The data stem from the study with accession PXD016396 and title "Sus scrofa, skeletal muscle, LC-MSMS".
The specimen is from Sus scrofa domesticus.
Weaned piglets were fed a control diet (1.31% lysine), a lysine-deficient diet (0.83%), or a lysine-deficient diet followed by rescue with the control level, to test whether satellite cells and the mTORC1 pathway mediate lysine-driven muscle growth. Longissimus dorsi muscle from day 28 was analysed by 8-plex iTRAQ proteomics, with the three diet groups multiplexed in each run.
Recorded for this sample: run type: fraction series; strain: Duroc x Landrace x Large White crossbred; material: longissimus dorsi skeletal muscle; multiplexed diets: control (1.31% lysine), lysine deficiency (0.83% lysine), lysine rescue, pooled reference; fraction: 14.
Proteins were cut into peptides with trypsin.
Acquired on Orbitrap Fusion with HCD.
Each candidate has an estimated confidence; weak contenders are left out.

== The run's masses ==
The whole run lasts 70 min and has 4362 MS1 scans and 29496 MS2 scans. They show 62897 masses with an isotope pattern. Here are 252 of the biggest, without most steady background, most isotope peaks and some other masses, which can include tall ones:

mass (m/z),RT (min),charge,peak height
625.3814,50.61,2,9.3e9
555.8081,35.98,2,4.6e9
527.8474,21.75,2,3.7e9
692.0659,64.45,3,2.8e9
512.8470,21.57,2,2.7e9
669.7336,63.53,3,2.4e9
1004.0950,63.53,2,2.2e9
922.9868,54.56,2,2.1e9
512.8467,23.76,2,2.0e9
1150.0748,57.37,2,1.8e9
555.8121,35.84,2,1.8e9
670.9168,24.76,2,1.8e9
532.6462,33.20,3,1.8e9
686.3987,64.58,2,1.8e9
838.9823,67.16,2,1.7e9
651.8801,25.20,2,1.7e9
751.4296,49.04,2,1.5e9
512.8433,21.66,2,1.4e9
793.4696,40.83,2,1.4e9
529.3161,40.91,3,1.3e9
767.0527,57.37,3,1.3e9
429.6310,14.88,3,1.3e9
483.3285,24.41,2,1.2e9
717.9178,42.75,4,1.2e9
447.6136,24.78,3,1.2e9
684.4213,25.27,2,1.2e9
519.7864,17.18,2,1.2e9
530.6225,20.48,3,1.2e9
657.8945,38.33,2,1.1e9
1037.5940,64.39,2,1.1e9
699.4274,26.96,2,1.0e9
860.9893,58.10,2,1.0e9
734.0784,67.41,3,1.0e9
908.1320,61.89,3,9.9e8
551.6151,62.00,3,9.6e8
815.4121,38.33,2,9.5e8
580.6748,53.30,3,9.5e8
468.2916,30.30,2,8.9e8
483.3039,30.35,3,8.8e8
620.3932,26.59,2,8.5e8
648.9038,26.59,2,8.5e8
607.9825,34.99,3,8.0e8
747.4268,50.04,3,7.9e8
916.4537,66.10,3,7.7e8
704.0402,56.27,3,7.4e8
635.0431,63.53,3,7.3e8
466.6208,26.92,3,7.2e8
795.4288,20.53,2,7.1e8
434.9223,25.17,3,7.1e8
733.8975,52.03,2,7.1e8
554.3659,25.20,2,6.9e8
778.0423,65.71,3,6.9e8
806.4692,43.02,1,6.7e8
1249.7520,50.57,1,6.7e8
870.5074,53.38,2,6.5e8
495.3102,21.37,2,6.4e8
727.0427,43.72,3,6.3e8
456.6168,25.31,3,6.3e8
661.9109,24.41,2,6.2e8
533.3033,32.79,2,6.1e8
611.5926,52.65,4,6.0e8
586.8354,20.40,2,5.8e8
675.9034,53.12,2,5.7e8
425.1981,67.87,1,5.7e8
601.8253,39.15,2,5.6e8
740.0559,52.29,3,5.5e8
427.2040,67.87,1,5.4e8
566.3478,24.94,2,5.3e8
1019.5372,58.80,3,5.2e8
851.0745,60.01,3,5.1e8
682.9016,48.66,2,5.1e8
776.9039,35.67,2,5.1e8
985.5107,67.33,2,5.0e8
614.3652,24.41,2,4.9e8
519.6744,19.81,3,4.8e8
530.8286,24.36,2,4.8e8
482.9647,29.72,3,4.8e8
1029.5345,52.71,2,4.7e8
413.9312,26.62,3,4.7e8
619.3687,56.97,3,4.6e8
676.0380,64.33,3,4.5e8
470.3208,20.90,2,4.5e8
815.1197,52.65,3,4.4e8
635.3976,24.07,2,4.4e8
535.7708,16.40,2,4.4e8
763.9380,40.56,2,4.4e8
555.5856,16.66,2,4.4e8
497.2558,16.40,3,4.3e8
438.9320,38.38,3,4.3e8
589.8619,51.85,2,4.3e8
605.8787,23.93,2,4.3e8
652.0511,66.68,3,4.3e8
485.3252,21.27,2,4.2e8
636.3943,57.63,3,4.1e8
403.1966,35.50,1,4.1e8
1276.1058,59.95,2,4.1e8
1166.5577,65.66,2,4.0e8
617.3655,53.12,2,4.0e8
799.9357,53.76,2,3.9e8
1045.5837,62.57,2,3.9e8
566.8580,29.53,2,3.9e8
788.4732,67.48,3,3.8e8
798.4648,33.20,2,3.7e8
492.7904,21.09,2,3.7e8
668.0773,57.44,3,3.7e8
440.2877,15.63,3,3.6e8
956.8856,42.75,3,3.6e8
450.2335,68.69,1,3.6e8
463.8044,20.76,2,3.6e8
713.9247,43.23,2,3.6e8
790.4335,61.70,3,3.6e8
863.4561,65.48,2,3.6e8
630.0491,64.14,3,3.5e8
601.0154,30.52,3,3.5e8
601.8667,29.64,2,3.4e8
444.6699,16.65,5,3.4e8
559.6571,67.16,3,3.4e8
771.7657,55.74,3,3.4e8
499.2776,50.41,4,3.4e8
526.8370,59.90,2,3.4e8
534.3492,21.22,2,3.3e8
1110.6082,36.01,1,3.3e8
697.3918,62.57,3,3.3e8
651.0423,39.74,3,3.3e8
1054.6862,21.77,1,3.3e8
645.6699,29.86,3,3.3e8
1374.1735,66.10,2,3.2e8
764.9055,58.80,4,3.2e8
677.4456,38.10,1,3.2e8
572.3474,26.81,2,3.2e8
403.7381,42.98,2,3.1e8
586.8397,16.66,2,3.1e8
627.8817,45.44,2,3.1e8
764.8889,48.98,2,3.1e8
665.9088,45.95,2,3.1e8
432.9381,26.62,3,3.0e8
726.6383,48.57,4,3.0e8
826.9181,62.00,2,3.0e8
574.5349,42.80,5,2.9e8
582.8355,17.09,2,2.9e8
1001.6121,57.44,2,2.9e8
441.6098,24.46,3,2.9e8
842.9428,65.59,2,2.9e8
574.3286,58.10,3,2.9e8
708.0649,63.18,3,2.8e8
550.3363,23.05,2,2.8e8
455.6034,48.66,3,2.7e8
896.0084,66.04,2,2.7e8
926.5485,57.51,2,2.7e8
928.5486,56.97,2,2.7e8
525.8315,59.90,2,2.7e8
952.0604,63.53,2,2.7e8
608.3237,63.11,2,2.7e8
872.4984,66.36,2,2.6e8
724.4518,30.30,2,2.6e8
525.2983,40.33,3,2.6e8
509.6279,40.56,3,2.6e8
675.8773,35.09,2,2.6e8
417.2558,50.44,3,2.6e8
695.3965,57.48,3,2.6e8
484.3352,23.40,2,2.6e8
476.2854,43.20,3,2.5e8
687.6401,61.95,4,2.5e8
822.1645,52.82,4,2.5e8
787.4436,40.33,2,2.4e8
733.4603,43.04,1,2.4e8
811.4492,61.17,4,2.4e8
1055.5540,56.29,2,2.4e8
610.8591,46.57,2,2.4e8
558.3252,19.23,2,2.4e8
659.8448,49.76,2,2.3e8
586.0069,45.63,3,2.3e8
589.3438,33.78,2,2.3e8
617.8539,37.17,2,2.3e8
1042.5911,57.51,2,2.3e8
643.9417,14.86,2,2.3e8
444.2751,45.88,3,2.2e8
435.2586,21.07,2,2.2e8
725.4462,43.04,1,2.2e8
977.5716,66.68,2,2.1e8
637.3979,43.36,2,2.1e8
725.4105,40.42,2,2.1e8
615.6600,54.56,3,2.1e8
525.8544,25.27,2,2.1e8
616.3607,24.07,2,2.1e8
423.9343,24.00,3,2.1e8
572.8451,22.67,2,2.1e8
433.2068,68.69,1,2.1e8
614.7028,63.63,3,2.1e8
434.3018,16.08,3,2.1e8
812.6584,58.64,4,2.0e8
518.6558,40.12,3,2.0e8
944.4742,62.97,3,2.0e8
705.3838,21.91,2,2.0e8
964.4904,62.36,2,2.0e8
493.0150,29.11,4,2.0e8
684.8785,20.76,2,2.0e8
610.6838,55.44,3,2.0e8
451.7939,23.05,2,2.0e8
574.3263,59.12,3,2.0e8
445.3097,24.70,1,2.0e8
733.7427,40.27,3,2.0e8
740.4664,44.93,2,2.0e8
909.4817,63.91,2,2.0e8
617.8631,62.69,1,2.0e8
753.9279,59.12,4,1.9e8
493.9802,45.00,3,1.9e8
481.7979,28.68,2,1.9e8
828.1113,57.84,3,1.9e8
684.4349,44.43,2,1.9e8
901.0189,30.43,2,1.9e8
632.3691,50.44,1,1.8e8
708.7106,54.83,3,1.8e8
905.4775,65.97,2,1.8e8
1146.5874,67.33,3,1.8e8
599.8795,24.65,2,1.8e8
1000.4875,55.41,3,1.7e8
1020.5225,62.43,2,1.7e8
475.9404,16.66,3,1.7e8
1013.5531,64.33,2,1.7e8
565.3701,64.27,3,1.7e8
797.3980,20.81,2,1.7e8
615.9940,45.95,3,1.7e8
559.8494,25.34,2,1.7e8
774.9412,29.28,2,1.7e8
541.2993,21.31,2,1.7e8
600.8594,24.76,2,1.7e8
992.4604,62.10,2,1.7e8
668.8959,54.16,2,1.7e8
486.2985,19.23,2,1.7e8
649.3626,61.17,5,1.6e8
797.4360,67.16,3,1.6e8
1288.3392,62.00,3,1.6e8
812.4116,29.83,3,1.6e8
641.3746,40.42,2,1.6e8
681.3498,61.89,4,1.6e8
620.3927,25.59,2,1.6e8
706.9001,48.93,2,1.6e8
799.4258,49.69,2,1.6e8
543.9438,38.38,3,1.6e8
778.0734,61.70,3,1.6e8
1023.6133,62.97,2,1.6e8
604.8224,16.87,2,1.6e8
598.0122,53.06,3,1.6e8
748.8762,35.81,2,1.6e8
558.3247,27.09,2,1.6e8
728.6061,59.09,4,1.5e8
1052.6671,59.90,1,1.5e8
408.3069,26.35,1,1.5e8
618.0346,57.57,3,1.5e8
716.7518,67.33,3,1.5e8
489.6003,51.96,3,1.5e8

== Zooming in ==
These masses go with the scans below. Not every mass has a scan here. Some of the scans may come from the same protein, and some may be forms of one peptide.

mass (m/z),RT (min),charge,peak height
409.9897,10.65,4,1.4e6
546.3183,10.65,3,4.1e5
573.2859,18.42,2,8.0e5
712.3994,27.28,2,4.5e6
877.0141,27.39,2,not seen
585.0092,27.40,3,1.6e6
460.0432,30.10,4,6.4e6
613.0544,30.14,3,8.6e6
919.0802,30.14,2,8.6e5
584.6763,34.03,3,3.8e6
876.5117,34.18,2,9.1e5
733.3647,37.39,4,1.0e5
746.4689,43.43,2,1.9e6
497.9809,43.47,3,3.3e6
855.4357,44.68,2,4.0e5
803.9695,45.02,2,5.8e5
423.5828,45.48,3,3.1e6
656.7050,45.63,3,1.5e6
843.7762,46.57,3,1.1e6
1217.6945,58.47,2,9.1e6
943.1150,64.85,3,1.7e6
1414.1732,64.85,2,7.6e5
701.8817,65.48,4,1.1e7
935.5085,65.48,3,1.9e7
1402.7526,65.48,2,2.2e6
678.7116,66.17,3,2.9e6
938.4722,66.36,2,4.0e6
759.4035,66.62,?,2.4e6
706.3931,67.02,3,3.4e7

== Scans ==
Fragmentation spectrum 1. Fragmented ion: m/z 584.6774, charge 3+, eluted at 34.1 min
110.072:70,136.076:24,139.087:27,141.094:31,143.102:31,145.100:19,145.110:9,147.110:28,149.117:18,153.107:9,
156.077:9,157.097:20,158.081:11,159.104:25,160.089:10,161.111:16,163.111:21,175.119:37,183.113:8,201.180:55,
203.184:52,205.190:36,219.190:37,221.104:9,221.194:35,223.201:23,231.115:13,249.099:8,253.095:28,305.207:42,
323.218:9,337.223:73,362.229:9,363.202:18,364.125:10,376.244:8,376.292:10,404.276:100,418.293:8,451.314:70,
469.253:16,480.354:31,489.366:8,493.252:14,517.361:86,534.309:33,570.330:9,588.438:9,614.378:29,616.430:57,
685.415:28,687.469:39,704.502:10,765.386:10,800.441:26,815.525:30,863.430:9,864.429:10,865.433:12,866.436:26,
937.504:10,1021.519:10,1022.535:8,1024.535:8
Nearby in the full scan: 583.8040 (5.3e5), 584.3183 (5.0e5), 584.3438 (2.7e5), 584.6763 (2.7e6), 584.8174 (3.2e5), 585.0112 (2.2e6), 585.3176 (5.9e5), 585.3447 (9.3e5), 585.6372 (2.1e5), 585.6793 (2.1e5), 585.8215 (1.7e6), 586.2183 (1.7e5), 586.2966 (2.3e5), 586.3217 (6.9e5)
Peak annotations: 110.072 = H immonium, 136.076 = Y immonium, 404.276 = b1, 451.314 = y1, 469.253 = y5²⁺, 489.366 = a2, 517.361 = b2, 534.309 = b7²⁺, 588.438 = a3, 614.378 = y2, 616.430 = b3, 685.415 = y3, 687.469 = b4, 800.441 = y4, 815.525 = b5, 937.504 = y5
Hits:
- [iTRAQ8plex]-VLVAQHDAYK[iTRAQ8plex] (0.99)

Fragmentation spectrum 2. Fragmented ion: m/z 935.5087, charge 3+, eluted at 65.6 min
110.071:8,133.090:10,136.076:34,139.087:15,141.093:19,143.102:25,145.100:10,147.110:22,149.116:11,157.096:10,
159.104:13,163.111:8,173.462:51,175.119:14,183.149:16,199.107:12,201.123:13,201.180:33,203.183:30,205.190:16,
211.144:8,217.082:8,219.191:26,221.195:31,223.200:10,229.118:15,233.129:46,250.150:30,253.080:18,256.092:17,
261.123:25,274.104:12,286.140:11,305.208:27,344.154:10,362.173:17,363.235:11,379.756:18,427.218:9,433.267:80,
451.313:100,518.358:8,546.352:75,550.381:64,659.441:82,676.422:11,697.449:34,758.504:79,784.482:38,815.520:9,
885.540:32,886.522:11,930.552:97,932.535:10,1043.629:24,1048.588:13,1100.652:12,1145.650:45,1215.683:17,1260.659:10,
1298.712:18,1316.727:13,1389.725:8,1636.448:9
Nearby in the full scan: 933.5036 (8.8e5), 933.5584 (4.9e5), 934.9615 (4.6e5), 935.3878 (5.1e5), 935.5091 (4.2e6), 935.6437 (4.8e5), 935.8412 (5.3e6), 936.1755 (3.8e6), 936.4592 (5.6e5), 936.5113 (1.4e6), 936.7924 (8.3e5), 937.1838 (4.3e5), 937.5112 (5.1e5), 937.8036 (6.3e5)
Peak annotations: 136.076 = Y immonium, 157.096 = internal VG, 201.123 = internal TV, 217.082 = internal DT, 229.118 = internal DI, 233.129 = internal PY-CO, 261.123 = internal PY, 286.140 = internal GDI, 305.208 = cleaved tag, 433.267 = b1, 451.313 = y1, 518.358 = a2, 546.352 = b2, 550.381 = y2, 659.441 = b3, 697.449 = y3, 758.504 = b4, 784.482 = y4, 815.520 = b5, 885.540 = y5, 930.552 = b6, 1043.629 = b7, 1048.588 = y6, 1100.652 = b8, 1145.650 = y7, 1215.683 = b9, 1260.659 = y8, 1298.712 = b10-H2O, 1316.727 = b10, 1389.725 = y9
Hits:
- [iTRAQ8plex]-QILVGDIGDTVEDPYTSFVK[iTRAQ8plex] (0.99)

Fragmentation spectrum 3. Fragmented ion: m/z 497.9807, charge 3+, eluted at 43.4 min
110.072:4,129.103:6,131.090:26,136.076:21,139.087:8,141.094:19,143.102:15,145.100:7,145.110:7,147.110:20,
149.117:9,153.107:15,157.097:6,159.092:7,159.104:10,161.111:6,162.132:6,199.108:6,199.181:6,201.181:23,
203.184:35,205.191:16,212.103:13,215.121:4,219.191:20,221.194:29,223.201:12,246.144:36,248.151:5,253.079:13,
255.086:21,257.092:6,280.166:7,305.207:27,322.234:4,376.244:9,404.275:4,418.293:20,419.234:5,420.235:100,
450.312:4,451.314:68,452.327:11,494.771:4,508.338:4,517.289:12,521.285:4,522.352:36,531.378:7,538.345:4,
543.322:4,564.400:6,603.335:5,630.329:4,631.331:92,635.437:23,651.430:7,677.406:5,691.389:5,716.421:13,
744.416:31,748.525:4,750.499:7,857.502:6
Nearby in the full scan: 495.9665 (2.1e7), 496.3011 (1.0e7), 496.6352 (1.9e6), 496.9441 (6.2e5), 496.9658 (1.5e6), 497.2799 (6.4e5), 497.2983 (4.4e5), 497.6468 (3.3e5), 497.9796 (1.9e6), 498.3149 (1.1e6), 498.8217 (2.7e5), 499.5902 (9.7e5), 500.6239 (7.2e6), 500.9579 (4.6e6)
Peak annotations: 420.235 = b1, 451.314 = y1, 517.289 = b2, 522.352 = y2, 603.335 = a3, 631.331 = b3, 635.437 = y3, 716.421 = a4, 744.416 = b4, 748.525 = y4, 857.502 = b5
Hits:
- [iTRAQ8plex]-DPNIIIAK[iTRAQ8plex] (0.99)

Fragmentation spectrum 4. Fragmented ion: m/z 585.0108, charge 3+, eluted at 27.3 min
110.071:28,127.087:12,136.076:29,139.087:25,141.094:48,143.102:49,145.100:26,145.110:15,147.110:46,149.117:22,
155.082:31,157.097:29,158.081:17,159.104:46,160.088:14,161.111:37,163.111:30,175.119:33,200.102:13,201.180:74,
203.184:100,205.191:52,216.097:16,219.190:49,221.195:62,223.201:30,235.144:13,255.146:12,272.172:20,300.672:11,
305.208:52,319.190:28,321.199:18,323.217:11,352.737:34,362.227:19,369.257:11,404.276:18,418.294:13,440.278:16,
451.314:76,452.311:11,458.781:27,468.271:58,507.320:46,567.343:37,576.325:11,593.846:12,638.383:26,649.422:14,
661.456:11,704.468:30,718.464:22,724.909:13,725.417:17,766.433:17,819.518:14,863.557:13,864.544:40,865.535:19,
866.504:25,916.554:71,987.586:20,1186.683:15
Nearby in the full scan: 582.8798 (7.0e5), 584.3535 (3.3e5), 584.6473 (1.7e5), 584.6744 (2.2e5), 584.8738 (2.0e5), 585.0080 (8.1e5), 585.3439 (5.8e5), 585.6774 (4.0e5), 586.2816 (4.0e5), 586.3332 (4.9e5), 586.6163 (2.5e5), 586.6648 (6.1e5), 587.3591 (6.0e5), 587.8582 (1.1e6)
Peak annotations: 136.076 = Y immonium, 175.119 = y1, 255.146 = y2-NH3, 272.172 = y2, 352.737 = y3²⁺, 440.278 = a1, 458.781 = y5²⁺, 468.271 = b1, 567.343 = b2, 593.846 = y8²⁺, 638.383 = b3, 704.468 = y3, 766.433 = b4, 916.554 = y5, 987.586 = y6, 1186.683 = y8
Hits:
- [iTRAQ8plex]-YVAQAPDK[iTRAQ8plex]PR (0.99)

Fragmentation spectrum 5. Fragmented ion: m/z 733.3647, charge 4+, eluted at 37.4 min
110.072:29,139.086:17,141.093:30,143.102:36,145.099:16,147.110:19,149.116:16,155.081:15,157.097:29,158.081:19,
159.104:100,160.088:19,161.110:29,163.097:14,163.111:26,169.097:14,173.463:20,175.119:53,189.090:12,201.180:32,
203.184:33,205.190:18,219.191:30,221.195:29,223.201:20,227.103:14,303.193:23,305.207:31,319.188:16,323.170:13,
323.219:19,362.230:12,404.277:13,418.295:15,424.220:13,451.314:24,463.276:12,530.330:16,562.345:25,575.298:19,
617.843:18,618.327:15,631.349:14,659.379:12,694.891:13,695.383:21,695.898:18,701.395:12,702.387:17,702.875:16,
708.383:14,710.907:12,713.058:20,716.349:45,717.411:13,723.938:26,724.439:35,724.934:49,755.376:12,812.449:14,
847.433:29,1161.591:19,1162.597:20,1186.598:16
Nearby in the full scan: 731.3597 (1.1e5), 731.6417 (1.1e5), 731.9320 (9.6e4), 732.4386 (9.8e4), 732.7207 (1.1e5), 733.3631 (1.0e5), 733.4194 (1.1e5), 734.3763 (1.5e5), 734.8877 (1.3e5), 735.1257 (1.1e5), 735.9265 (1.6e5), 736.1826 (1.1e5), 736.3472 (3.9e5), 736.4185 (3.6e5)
Peak annotations: 110.072 = H immonium, 175.119 = y1, 424.220 = y7²⁺, 463.276 = b2, 562.345 = b3, 812.449 = b5, 847.433 = y7, 1186.598 = y12
Hits:
- [iTRAQ8plex]-TGVYSPEAPESPGPAPGGGAPPFHGHR (0.40)

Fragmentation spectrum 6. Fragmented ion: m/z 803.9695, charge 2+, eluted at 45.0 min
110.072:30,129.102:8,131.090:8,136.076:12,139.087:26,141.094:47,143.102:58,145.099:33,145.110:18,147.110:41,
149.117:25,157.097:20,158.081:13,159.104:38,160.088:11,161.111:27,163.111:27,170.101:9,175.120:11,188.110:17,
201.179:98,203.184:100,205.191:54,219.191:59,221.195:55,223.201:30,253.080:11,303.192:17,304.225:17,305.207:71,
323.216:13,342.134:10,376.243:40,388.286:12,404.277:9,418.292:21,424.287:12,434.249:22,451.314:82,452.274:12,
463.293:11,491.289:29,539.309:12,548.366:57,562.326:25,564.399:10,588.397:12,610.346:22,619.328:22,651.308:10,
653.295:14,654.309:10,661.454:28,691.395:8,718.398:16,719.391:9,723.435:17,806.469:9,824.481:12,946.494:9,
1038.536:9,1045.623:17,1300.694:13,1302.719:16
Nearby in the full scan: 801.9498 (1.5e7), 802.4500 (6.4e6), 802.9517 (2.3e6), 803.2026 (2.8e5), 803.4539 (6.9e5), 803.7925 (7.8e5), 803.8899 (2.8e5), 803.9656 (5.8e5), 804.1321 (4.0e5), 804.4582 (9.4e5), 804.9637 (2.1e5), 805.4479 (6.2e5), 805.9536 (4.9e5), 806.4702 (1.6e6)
Peak annotations: 451.314 = y1, 463.293 = a1, 491.289 = b1, 562.326 = b2, 564.399 = y2, 661.454 = y3, 946.494 = b6, 1045.623 = y7
Hits:
- [iTRAQ8plex]-WAPESAPLK[iTRAQ8plex] (0.60)

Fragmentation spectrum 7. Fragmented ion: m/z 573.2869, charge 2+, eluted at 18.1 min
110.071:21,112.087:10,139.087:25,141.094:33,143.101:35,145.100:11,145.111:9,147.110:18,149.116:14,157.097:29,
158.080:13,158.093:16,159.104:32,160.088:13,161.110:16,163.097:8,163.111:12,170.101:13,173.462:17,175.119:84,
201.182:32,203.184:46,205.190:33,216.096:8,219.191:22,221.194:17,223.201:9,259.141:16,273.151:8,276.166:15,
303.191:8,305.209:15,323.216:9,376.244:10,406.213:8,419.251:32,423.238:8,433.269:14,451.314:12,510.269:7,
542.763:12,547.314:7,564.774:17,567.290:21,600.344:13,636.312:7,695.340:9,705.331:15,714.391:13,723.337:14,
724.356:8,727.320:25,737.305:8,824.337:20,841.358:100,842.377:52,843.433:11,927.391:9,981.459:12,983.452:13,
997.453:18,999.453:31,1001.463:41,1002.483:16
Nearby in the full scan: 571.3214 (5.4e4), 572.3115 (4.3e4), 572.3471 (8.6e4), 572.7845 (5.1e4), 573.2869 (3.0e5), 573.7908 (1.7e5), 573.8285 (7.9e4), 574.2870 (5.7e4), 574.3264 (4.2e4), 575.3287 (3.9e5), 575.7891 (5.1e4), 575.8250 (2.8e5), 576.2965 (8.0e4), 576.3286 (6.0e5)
Peak annotations: 112.087 = R-NH3 immonium, 158.093 = y1-NH3, 175.119 = y1, 259.141 = y2-NH3, 276.166 = y2, 406.213 = y3-NH3, 419.251 = b1, 423.238 = y3, 510.269 = y4, 564.774 = p-NH3²⁺, 567.290 = y5, 636.312 = b3, 705.331 = b4-H2O, 723.337 = b4, 727.320 = y6
Hits:
- [iTRAQ8plex]-NC[Carbamidomethyl]GSFTR (0.99)

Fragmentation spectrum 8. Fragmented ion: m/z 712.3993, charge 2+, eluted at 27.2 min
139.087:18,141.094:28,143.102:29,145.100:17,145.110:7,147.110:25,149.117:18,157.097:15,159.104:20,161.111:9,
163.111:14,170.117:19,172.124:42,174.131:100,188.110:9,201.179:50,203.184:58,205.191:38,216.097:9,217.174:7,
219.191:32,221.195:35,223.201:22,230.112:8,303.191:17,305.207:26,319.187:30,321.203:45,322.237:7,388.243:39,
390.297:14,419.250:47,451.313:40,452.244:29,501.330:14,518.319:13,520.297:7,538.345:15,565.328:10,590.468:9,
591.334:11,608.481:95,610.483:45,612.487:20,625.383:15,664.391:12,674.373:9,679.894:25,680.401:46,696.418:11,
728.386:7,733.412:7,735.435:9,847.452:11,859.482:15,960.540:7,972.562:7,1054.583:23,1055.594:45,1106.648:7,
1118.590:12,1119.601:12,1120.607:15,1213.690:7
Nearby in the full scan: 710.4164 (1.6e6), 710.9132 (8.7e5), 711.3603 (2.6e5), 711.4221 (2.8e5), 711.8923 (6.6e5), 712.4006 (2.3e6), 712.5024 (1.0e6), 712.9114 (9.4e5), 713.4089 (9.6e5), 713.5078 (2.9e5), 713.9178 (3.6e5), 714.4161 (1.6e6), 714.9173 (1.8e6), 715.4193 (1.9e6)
Peak annotations: 451.313 = y1, 452.244 = b1, 501.330 = b2-CH4SO, 538.345 = y2, 565.328 = b2, 625.383 = y3, 664.391 = b3-CH4SO, 680.401 = p-CH4SO²⁺, 696.418 = y4, 728.386 = b3, 859.482 = y5, 972.562 = y6
Hits:
- [iTRAQ8plex]-M[Oxidation]IYASSK[iTRAQ8plex] (0.90)

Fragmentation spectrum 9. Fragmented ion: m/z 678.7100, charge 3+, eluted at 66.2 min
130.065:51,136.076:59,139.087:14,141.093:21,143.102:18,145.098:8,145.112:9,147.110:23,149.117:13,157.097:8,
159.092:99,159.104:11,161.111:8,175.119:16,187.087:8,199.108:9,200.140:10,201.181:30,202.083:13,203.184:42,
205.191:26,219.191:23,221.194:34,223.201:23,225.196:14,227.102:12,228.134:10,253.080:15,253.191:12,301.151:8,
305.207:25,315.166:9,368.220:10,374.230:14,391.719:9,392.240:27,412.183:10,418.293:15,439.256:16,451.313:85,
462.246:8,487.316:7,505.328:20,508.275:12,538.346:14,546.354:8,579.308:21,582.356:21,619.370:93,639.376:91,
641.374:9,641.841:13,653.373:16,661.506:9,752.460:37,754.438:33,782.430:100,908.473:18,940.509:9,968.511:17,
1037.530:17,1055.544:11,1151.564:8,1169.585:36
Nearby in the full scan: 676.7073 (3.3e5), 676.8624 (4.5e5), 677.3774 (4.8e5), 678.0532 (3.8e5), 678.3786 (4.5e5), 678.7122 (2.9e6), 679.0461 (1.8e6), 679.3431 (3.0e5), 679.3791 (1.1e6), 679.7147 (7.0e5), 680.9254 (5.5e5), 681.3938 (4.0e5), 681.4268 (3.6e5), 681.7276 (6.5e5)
Peak annotations: 136.076 = Y immonium, 159.092 = W immonium, 200.140 = internal LN-CO, 202.083 = internal SN, 228.134 = internal LN, 315.166 = internal SNL, 368.220 = y4-NH3²⁺, 392.240 = b1, 451.313 = y1, 487.316 = b2-H2O, 505.328 = b2, 582.356 = y2, 619.370 = b3, 639.376 = y3, 752.460 = y4, 754.438 = a4, 782.430 = b4, 940.509 = a5, 968.511 = b5, 1037.530 = b6-H2O, 1055.544 = b6, 1151.564 = b7-H2O, 1169.585 = b7
Hits:
- [iTRAQ8plex]-SLNYWSNLLGMK[iTRAQ8plex] (0.99)

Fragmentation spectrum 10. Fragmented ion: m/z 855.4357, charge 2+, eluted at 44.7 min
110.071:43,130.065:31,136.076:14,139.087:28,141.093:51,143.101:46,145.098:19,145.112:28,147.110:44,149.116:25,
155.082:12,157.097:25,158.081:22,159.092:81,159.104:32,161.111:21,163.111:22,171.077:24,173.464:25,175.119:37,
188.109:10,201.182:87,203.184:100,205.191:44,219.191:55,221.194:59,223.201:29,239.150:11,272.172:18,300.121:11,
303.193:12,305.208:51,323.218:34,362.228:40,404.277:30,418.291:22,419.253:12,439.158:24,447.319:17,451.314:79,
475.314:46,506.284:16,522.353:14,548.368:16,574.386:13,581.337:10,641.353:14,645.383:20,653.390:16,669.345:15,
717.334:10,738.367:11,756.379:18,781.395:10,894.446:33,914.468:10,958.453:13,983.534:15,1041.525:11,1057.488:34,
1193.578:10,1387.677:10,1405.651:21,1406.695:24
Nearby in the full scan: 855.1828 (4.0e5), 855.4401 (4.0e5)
Peak annotations: 136.076 = Y immonium, 159.092 = W immonium, 305.208 = cleaved tag, 362.228 = b1, 419.253 = b2, 451.314 = y1, 506.284 = b3, 522.353 = y2, 641.353 = a4, 653.390 = y3, 669.345 = b4, 738.367 = b5-H2O, 756.379 = b5, 1041.525 = y6, 1057.488 = b7
Hits:
- [iTRAQ8plex]-GGSYSWDMAK[iTRAQ8plex] (0.99)

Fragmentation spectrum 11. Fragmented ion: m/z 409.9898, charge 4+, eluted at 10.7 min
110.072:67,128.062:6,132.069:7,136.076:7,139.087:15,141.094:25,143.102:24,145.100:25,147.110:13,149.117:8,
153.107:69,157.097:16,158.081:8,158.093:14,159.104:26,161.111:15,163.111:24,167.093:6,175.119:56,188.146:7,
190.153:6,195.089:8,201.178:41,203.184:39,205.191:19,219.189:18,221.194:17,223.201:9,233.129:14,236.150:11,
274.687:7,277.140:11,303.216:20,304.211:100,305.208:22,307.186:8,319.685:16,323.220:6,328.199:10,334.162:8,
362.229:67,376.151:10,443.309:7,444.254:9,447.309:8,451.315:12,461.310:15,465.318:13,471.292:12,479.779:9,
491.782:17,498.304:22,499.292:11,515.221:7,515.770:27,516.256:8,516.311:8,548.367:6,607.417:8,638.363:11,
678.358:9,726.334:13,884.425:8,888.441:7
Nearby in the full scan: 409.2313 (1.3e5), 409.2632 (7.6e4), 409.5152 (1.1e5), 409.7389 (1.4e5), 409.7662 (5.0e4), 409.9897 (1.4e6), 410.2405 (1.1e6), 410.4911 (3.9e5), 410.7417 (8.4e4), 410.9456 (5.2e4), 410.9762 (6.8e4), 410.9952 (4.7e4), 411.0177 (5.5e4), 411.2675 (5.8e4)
Peak annotations: 110.072 = H immonium, 136.076 = Y immonium, 158.093 = y1-NH3, 175.119 = y1, 304.211 = y2²⁺, 319.685 = b3-NH3²⁺, 328.199 = b3²⁺, 362.229 = b1, 376.151 = internal PYD, 471.292 = a2, 491.782 = y5²⁺, 499.292 = b2, 515.770 = b6²⁺, 607.417 = y2, 638.363 = y7²⁺
Hits:
- [iTRAQ8plex]-GHRPYDK[iTRAQ8plex]R (0.95)

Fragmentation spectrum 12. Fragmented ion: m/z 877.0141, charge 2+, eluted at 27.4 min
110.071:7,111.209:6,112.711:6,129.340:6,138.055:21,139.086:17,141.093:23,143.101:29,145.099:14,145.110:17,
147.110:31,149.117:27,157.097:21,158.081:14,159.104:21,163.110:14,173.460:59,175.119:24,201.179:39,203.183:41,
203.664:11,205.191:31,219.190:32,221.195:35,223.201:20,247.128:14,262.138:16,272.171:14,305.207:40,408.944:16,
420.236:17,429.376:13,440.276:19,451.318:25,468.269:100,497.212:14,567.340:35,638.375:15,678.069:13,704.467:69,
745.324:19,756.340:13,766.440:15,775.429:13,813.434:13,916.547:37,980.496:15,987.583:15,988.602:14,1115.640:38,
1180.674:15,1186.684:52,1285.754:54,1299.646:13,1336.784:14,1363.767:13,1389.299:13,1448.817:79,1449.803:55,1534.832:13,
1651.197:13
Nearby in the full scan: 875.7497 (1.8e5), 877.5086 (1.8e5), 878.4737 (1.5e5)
Same neutral mass as scan 4, at another charge and at about the same time. Shared peaks include that scan's b3, b4, y1, y2, y3, y5, y6 and y8.
Peak annotations: 175.119 = y1, 272.171 = y2, 440.276 = a1, 468.269 = b1, 567.340 = b2, 638.375 = b3, 704.467 = y3, 766.440 = b4, 916.547 = y5, 987.583 = y6, 1115.640 = y7, 1186.684 = y8, 1285.754 = y9
Hits:
- [iTRAQ8plex]-YVAQAPDK[iTRAQ8plex]PR (0.99)

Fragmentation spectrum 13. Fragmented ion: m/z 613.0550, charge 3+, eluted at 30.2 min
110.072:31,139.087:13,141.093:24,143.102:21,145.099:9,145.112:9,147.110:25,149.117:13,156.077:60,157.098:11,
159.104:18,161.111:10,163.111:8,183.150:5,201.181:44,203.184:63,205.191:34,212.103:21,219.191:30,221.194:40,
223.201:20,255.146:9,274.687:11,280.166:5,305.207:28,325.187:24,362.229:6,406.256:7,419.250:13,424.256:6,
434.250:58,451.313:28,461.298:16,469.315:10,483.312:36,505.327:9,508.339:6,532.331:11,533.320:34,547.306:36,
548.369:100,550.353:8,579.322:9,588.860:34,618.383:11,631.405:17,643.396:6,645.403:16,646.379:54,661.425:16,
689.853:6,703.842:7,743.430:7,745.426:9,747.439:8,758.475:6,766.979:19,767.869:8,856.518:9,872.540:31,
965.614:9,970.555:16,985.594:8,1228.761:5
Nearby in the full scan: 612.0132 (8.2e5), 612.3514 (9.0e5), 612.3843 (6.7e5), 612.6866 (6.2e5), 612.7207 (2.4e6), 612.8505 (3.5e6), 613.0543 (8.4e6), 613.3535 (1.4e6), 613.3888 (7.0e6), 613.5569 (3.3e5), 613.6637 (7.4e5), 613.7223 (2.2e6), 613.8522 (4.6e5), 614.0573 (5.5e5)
Peak annotations: 274.687 = y2²⁺, 305.207 = cleaved tag, 325.187 = internal PNI, 406.256 = a1, 434.250 = b1, 451.313 = y1, 483.312 = b3²⁺, 505.327 = a2, 533.320 = b2, 548.369 = y2, 588.860 = b5²⁺, 645.403 = b6²⁺, 758.475 = y4-NH3, 872.540 = y5, 965.614 = b3
Hits:
- [iTRAQ8plex]-EVK[iTRAQ8plex]PNIPK[iTRAQ8plex] (0.98)

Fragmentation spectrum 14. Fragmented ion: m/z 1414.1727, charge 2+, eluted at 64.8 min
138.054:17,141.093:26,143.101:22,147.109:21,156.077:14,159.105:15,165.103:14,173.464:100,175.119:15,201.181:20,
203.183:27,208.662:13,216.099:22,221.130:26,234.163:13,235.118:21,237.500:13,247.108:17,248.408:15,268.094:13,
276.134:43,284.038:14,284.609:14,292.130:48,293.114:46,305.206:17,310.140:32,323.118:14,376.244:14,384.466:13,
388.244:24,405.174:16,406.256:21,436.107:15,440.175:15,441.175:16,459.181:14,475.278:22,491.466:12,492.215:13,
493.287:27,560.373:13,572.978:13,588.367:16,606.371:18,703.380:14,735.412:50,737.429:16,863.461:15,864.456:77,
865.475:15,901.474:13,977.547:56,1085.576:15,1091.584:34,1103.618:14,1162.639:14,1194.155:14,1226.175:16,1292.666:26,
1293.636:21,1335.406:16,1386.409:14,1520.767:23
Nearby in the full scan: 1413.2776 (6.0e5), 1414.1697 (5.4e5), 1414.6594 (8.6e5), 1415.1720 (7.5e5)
Peak annotations: 292.130 = y2-H2O, 293.114 = y2-NH3, 310.140 = y2, 406.256 = b1, 440.175 = y3-NH3, 475.278 = b2-H2O, 493.287 = b2, 588.367 = b3-H2O, 606.371 = b3, 735.412 = b4, 864.456 = b5, 977.547 = b6, 1091.584 = b7, 1292.666 = b9, 1520.767 = b11
Hits:
- [iTRAQ8plex]-TSIEELNSNIDSVSQSSSSTFQY (0.90)

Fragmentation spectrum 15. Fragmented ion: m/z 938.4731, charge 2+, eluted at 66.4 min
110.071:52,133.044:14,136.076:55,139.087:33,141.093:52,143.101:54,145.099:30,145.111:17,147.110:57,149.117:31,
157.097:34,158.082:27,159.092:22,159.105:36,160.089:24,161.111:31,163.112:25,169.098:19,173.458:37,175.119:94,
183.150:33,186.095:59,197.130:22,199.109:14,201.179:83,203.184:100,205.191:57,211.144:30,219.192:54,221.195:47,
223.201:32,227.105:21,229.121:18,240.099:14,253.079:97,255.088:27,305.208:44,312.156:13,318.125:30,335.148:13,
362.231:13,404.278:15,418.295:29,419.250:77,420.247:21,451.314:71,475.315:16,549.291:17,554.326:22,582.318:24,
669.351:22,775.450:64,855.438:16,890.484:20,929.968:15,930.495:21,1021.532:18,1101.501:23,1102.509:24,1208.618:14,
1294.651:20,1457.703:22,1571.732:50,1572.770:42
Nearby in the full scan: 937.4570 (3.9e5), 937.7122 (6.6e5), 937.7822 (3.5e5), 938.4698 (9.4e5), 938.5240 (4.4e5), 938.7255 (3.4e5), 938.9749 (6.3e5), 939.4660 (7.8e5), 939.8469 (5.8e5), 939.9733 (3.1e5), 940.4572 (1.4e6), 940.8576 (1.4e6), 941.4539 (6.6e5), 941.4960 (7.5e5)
Peak annotations: 133.044 = C(cam) immonium, 136.076 = Y immonium, 159.092 = W immonium, 175.119 = y1, 318.125 = y2-NH3, 335.148 = y2, 419.250 = b1, 549.291 = y4, 554.326 = a2, 582.318 = b2, 669.351 = b3, 775.450 = y6, 855.438 = b4, 890.484 = y7, 929.968 = p-NH3²⁺, 1021.532 = y8, 1101.501 = b6, 1102.509 = b6 iso1, 1294.651 = y10, 1457.703 = y11
Hits:
- [iTRAQ8plex]-NYSWMDIITIC[Carbamidomethyl]R (0.99)

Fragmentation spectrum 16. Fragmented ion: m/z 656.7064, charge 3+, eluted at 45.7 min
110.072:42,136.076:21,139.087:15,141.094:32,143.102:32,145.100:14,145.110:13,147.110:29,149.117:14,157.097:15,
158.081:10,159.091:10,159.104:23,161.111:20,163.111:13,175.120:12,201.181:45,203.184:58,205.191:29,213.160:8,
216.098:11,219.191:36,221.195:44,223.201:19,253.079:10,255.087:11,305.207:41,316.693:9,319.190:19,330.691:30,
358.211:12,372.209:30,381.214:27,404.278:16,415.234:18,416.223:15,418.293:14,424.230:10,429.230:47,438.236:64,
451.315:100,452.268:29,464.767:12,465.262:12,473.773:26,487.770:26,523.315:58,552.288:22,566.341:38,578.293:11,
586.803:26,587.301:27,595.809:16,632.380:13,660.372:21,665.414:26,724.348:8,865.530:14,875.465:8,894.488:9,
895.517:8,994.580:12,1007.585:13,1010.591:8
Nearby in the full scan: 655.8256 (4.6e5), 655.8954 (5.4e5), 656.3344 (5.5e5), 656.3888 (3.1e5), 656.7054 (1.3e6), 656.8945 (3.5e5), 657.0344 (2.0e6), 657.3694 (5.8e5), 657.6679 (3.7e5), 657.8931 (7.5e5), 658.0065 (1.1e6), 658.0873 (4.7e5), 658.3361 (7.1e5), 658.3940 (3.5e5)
Peak annotations: 110.072 = H immonium, 213.160 = internal LV, 216.098 = internal TN, 330.691 = b3²⁺, 372.209 = b4-H2O²⁺, 381.214 = b4²⁺, 429.230 = b5-H2O²⁺, 438.236 = b5²⁺, 451.315 = y1, 487.770 = b6²⁺, 523.315 = b2, 552.288 = b7²⁺, 566.341 = y2, 586.803 = b8-H2O²⁺, 587.301 = b8-NH3²⁺, 595.809 = b8²⁺, 632.380 = a3, 660.372 = b3, 665.414 = y3, 865.530 = y5, 875.465 = b5, 994.580 = y6
Hits:
- [iTRAQ8plex]-FAHTNVESLVDK[iTRAQ8plex] (0.99)

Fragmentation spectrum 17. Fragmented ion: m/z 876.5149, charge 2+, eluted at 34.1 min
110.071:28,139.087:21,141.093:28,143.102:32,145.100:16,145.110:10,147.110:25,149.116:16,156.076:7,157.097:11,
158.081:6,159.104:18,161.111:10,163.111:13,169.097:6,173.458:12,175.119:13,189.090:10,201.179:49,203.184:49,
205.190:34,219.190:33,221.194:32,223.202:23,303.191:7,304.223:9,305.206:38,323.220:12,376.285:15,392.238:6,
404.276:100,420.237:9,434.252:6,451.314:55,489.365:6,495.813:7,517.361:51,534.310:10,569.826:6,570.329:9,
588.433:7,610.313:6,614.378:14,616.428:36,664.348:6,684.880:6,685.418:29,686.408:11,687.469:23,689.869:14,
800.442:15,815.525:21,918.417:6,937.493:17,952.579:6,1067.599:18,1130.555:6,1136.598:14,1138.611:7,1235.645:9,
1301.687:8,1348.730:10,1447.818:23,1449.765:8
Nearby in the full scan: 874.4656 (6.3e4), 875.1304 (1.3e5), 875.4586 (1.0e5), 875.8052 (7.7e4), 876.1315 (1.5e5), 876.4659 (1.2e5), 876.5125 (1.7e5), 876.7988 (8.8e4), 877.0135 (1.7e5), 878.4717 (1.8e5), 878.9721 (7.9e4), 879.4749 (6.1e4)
Same neutral mass as scan 1, at another charge and at about the same time. Shared peaks include scan 1's b4, b5, b7²⁺, y1, y2, y3, y4 and y5.
Peak annotations: 110.071 = H immonium, 376.285 = a1, 404.276 = b1, 451.314 = y1, 489.365 = a2, 517.361 = b2, 534.310 = b7²⁺, 569.826 = b8²⁺, 588.433 = a3, 614.378 = y2, 616.428 = b3, 685.418 = y3, 687.469 = b4, 800.442 = y4, 815.525 = b5, 937.493 = y5, 952.579 = b6, 1067.599 = b7, 1136.598 = y7, 1235.645 = y8, 1301.687 = b9, 1348.730 = y9
Hits:
- [iTRAQ8plex]-VLVAQHDAYK[iTRAQ8plex] (0.99)

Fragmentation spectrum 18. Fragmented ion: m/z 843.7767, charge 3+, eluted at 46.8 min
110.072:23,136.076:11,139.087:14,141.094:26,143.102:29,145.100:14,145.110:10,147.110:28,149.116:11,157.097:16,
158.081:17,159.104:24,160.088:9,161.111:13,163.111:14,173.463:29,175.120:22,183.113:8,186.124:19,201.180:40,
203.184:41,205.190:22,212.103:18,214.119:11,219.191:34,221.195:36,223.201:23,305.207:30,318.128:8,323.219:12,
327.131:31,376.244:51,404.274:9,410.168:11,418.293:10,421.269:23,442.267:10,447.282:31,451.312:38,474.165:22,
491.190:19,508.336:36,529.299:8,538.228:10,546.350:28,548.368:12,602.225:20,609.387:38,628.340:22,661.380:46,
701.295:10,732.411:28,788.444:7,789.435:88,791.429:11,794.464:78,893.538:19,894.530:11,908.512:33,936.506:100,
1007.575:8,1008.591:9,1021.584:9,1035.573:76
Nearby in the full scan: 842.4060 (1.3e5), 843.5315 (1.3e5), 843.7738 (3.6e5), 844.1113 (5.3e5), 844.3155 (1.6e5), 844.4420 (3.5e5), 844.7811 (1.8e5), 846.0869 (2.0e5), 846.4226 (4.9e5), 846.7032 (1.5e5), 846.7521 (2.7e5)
Peak annotations: 157.097 = internal VG, 212.103 = internal PN, 376.244 = b1, 447.282 = b2, 451.312 = y1, 474.165 = internal PNDM[Oxidation], 508.336 = y2, 546.350 = b3, 609.387 = y3, 661.380 = b4, 732.411 = b5, 789.435 = b6, 794.464 = y5, 893.538 = y6, 908.512 = a7, 936.506 = b7, 1007.575 = a8, 1021.584 = y7, 1035.573 = b8
Hits:
- [iTRAQ8plex]-AAVDAGFVPNDM[Oxidation]QVGQTGK[iTRAQ8plex] (0.99)

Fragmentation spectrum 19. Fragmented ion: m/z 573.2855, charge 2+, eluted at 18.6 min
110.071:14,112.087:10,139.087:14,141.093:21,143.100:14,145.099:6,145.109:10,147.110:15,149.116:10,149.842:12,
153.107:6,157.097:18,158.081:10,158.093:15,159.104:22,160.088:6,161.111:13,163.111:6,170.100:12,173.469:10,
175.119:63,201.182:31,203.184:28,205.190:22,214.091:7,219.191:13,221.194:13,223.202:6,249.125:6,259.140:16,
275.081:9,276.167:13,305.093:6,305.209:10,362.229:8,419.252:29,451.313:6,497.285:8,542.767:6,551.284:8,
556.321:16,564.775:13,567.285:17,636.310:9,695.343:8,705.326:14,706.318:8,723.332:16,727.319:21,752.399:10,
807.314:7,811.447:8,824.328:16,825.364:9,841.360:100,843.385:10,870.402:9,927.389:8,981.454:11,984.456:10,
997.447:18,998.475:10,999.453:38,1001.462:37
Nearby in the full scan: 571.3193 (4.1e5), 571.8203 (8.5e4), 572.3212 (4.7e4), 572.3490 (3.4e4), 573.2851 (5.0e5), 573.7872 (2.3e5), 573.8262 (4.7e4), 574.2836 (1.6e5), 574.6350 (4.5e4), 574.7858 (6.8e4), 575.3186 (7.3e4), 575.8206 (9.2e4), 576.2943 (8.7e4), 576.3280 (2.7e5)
Same precursor as scan 7 and at about the same time. Shared peaks include scan 7's b1, b3, b4, y1, y2, y5 and y6.
Peak annotations: 112.087 = R-NH3 immonium, 158.093 = y1-NH3, 175.119 = y1, 259.140 = y2-NH3, 276.167 = y2, 305.093 = internal C[Carbamidomethyl]GS, 419.252 = b1, 551.284 = a2, 564.775 = p-NH3²⁺, 567.285 = y5, 636.310 = b3, 695.343 = a4, 705.326 = b4-H2O, 706.318 = b4-NH3, 723.332 = b4, 727.319 = y6, 870.402 = b5
Hits:
- [iTRAQ8plex]-NC[Carbamidomethyl]GSFTR (0.99)

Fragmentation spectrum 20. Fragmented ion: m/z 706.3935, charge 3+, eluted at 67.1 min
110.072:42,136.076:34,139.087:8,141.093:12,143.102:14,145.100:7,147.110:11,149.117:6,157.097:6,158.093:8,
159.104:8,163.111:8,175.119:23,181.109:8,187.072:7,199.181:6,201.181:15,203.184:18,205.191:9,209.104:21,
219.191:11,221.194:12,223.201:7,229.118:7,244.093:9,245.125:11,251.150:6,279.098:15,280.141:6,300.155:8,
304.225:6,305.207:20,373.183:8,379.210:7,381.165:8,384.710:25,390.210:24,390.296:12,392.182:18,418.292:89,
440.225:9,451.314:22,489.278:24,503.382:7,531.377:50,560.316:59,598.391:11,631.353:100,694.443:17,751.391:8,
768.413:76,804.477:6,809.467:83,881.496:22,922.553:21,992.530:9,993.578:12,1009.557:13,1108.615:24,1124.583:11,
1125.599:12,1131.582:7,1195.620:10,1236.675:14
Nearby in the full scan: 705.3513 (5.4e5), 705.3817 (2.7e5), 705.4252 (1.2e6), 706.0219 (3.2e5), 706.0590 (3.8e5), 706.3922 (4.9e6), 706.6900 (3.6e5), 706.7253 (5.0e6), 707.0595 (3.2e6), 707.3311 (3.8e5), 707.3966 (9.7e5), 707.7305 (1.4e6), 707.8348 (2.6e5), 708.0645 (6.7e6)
Peak annotations: 110.072 = H immonium, 136.076 = Y immonium, 157.097 = internal VG, 158.093 = y1-NH3, 175.119 = y1, 181.109 = internal HA-CO, 187.072 = internal AD, 209.104 = internal HA, 229.118 = internal DL, 244.093 = internal DQ, 245.125 = y2-NH3, 251.150 = internal LH, 279.098 = internal YD, 280.141 = internal HAA, 300.155 = internal DLA, 373.183 = y4-NH3, 379.210 = internal QLH, 384.710 = y8²⁺, 390.210 = y4, 392.182 = internal LYD, 418.292 = b1, 489.278 = y5, 503.382 = a2, 531.377 = b2, 560.316 = y6, 631.353 = y7, 694.443 = b3, 751.391 = y8-NH3, 768.413 = y8, 809.467 = b4, 881.496 = y9, 922.553 = b5, 992.530 = y10-NH3, 1009.557 = y10, 1108.615 = b7, 1124.583 = y11, 1195.620 = y12, 1236.675 = b8
Hits:
- [iTRAQ8plex]-LLYDLADQLHAAVGASR (0.99)

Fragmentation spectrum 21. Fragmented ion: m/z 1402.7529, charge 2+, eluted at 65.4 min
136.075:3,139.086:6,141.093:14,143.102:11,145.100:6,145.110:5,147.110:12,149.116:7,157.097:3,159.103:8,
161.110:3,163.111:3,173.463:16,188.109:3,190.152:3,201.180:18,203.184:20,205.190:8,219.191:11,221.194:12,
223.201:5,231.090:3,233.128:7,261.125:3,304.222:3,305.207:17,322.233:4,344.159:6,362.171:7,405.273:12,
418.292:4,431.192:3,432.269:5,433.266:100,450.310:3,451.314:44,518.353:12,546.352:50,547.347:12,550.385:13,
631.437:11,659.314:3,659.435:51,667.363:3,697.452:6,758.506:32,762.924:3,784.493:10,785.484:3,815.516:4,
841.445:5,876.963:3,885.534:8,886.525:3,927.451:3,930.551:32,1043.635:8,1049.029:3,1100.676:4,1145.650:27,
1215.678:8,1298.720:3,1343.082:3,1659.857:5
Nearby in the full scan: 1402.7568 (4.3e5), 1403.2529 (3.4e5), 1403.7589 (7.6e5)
The same neutral mass as scan 2, in a different charge state and at about the same time. Recurring here: that scan's b8, b9, y1, y2, y3, y4, y5 and y7.
Peak annotations: 136.075 = Y immonium, 157.097 = internal VG, 344.159 = internal PYT-H2O, 362.171 = internal PYT, 405.273 = a1, 433.266 = b1, 451.314 = y1, 518.353 = a2, 546.352 = b2, 550.385 = y2, 631.437 = a3, 659.435 = b3, 697.452 = y3, 758.506 = b4, 784.493 = y4, 815.516 = b5, 885.534 = y5, 930.551 = b6, 1043.635 = b7, 1100.676 = b8, 1145.650 = y7, 1215.678 = b9, 1298.720 = b10-H2O, 1659.857 = b13
Hits:
- [iTRAQ8plex]-QILVGDIGDTVEDPYTSFVK[iTRAQ8plex] (0.99)

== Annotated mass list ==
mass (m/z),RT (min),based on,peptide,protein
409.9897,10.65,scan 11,[iTRAQ8plex]-GHRPYDK[iTRAQ8plex]R,Fibrinogen beta chain (A0A480TMT6)
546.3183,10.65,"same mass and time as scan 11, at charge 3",[iTRAQ8plex]-GHRPYDK[iTRAQ8plex]R,Fibrinogen beta chain (A0A480TMT6)
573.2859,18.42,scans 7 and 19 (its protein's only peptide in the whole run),[iTRAQ8plex]-NC[Carbamidomethyl]GSFTR,ACLY (rests on one peptide)
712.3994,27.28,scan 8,[iTRAQ8plex]-M[Oxidation]IYASSK[iTRAQ8plex],CFL2 (or a close relative)
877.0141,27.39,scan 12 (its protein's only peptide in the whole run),[iTRAQ8plex]-YVAQAPDK[iTRAQ8plex]PR,"Heat shock protein 75 kDa, mitochondrial (A0A4X1VUS4) (rests on one peptide)"
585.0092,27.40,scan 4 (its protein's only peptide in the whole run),[iTRAQ8plex]-YVAQAPDK[iTRAQ8plex]PR,"Heat shock protein 75 kDa, mitochondrial (A0A4X1VUS4) (rests on one peptide)"
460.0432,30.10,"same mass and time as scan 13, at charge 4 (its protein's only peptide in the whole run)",[iTRAQ8plex]-EVK[iTRAQ8plex]PNIPK[iTRAQ8plex],RPL29 (rests on one peptide)
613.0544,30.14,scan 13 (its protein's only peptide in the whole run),[iTRAQ8plex]-EVK[iTRAQ8plex]PNIPK[iTRAQ8plex],RPL29 (rests on one peptide)
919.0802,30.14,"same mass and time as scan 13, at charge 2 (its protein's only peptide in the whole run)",[iTRAQ8plex]-EVK[iTRAQ8plex]PNIPK[iTRAQ8plex],RPL29 (rests on one peptide)
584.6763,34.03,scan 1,[iTRAQ8plex]-VLVAQHDAYK[iTRAQ8plex],ETFA
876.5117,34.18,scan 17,[iTRAQ8plex]-VLVAQHDAYK[iTRAQ8plex],ETFA
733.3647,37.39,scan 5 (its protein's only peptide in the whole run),[iTRAQ8plex]-TGVYSPEAPESPGPAPGGGAPPFHGHR (only a guess),"HDHD5, if the peptide is right (rests on one peptide)"
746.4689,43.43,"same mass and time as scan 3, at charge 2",[iTRAQ8plex]-DPNIIIAK[iTRAQ8plex],Protein disulfide-isomerase (A0A4X1VB20)
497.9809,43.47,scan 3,[iTRAQ8plex]-DPNIIIAK[iTRAQ8plex],Protein disulfide-isomerase (A0A4X1VB20)
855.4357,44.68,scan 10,[iTRAQ8plex]-GGSYSWDMAK[iTRAQ8plex],Fibrinogen beta chain (A0A480TMT6)
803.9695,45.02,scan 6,[iTRAQ8plex]-WAPESAPLK[iTRAQ8plex] (uncertain),"CFL2, if the peptide is right"
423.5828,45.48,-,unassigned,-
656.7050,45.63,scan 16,[iTRAQ8plex]-FAHTNVESLVDK[iTRAQ8plex],Protein disulfide-isomerase (A0A4X1VB20)
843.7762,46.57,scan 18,[iTRAQ8plex]-AAVDAGFVPNDM[Oxidation]QVGQTGK[iTRAQ8plex],ETFA
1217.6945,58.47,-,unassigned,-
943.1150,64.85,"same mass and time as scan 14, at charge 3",[iTRAQ8plex]-TSIEELNSNIDSVSQSSSSTFQY,Fibrinogen beta chain (A0A480TMT6)
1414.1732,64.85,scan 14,[iTRAQ8plex]-TSIEELNSNIDSVSQSSSSTFQY,Fibrinogen beta chain (A0A480TMT6)
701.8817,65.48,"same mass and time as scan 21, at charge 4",[iTRAQ8plex]-QILVGDIGDTVEDPYTSFVK[iTRAQ8plex],CFL2
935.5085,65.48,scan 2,[iTRAQ8plex]-QILVGDIGDTVEDPYTSFVK[iTRAQ8plex],CFL2
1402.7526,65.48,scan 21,[iTRAQ8plex]-QILVGDIGDTVEDPYTSFVK[iTRAQ8plex],CFL2
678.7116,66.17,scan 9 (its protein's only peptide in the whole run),[iTRAQ8plex]-SLNYWSNLLGMK[iTRAQ8plex],Glyoxalase domain-containing protein 4 (A0A480YQJ2) (rests on one peptide)
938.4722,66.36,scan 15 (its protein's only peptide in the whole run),[iTRAQ8plex]-NYSWMDIITIC[Carbamidomethyl]R,RNASEH1 (rests on one peptide)
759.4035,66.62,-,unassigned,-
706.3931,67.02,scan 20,[iTRAQ8plex]-LLYDLADQLHAAVGASR,ETFA

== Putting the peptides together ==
- Scans 1, 17, 18 and 20: 3 peptides of Electron transfer flavoprotein subunit alpha (ETFA, A0A8D1YEU9). These scans cover residues 76-85 and 233-268 of its 373 residues.
- Scans 2, 8 and 21: 2 peptides of Cofilin-2 (CFL2, Q5G6V9). These scans cover residues 54-73 and 115-121 of its 166 residues. 1 of the peptides could also come from a close relative. Scan 6 may belong here too.
- Scans 3 and 16: 2 peptides of Protein disulfide-isomerase (A0A4X1VB20). These scans cover residues 356-367 and 598-605 of its 677 residues.
- Scans 10, 11 and 14: 3 peptides of Fibrinogen beta chain (A0A480TMT6). These scans cover residues 49-56, 129-151 and 453-462 of its 495 residues.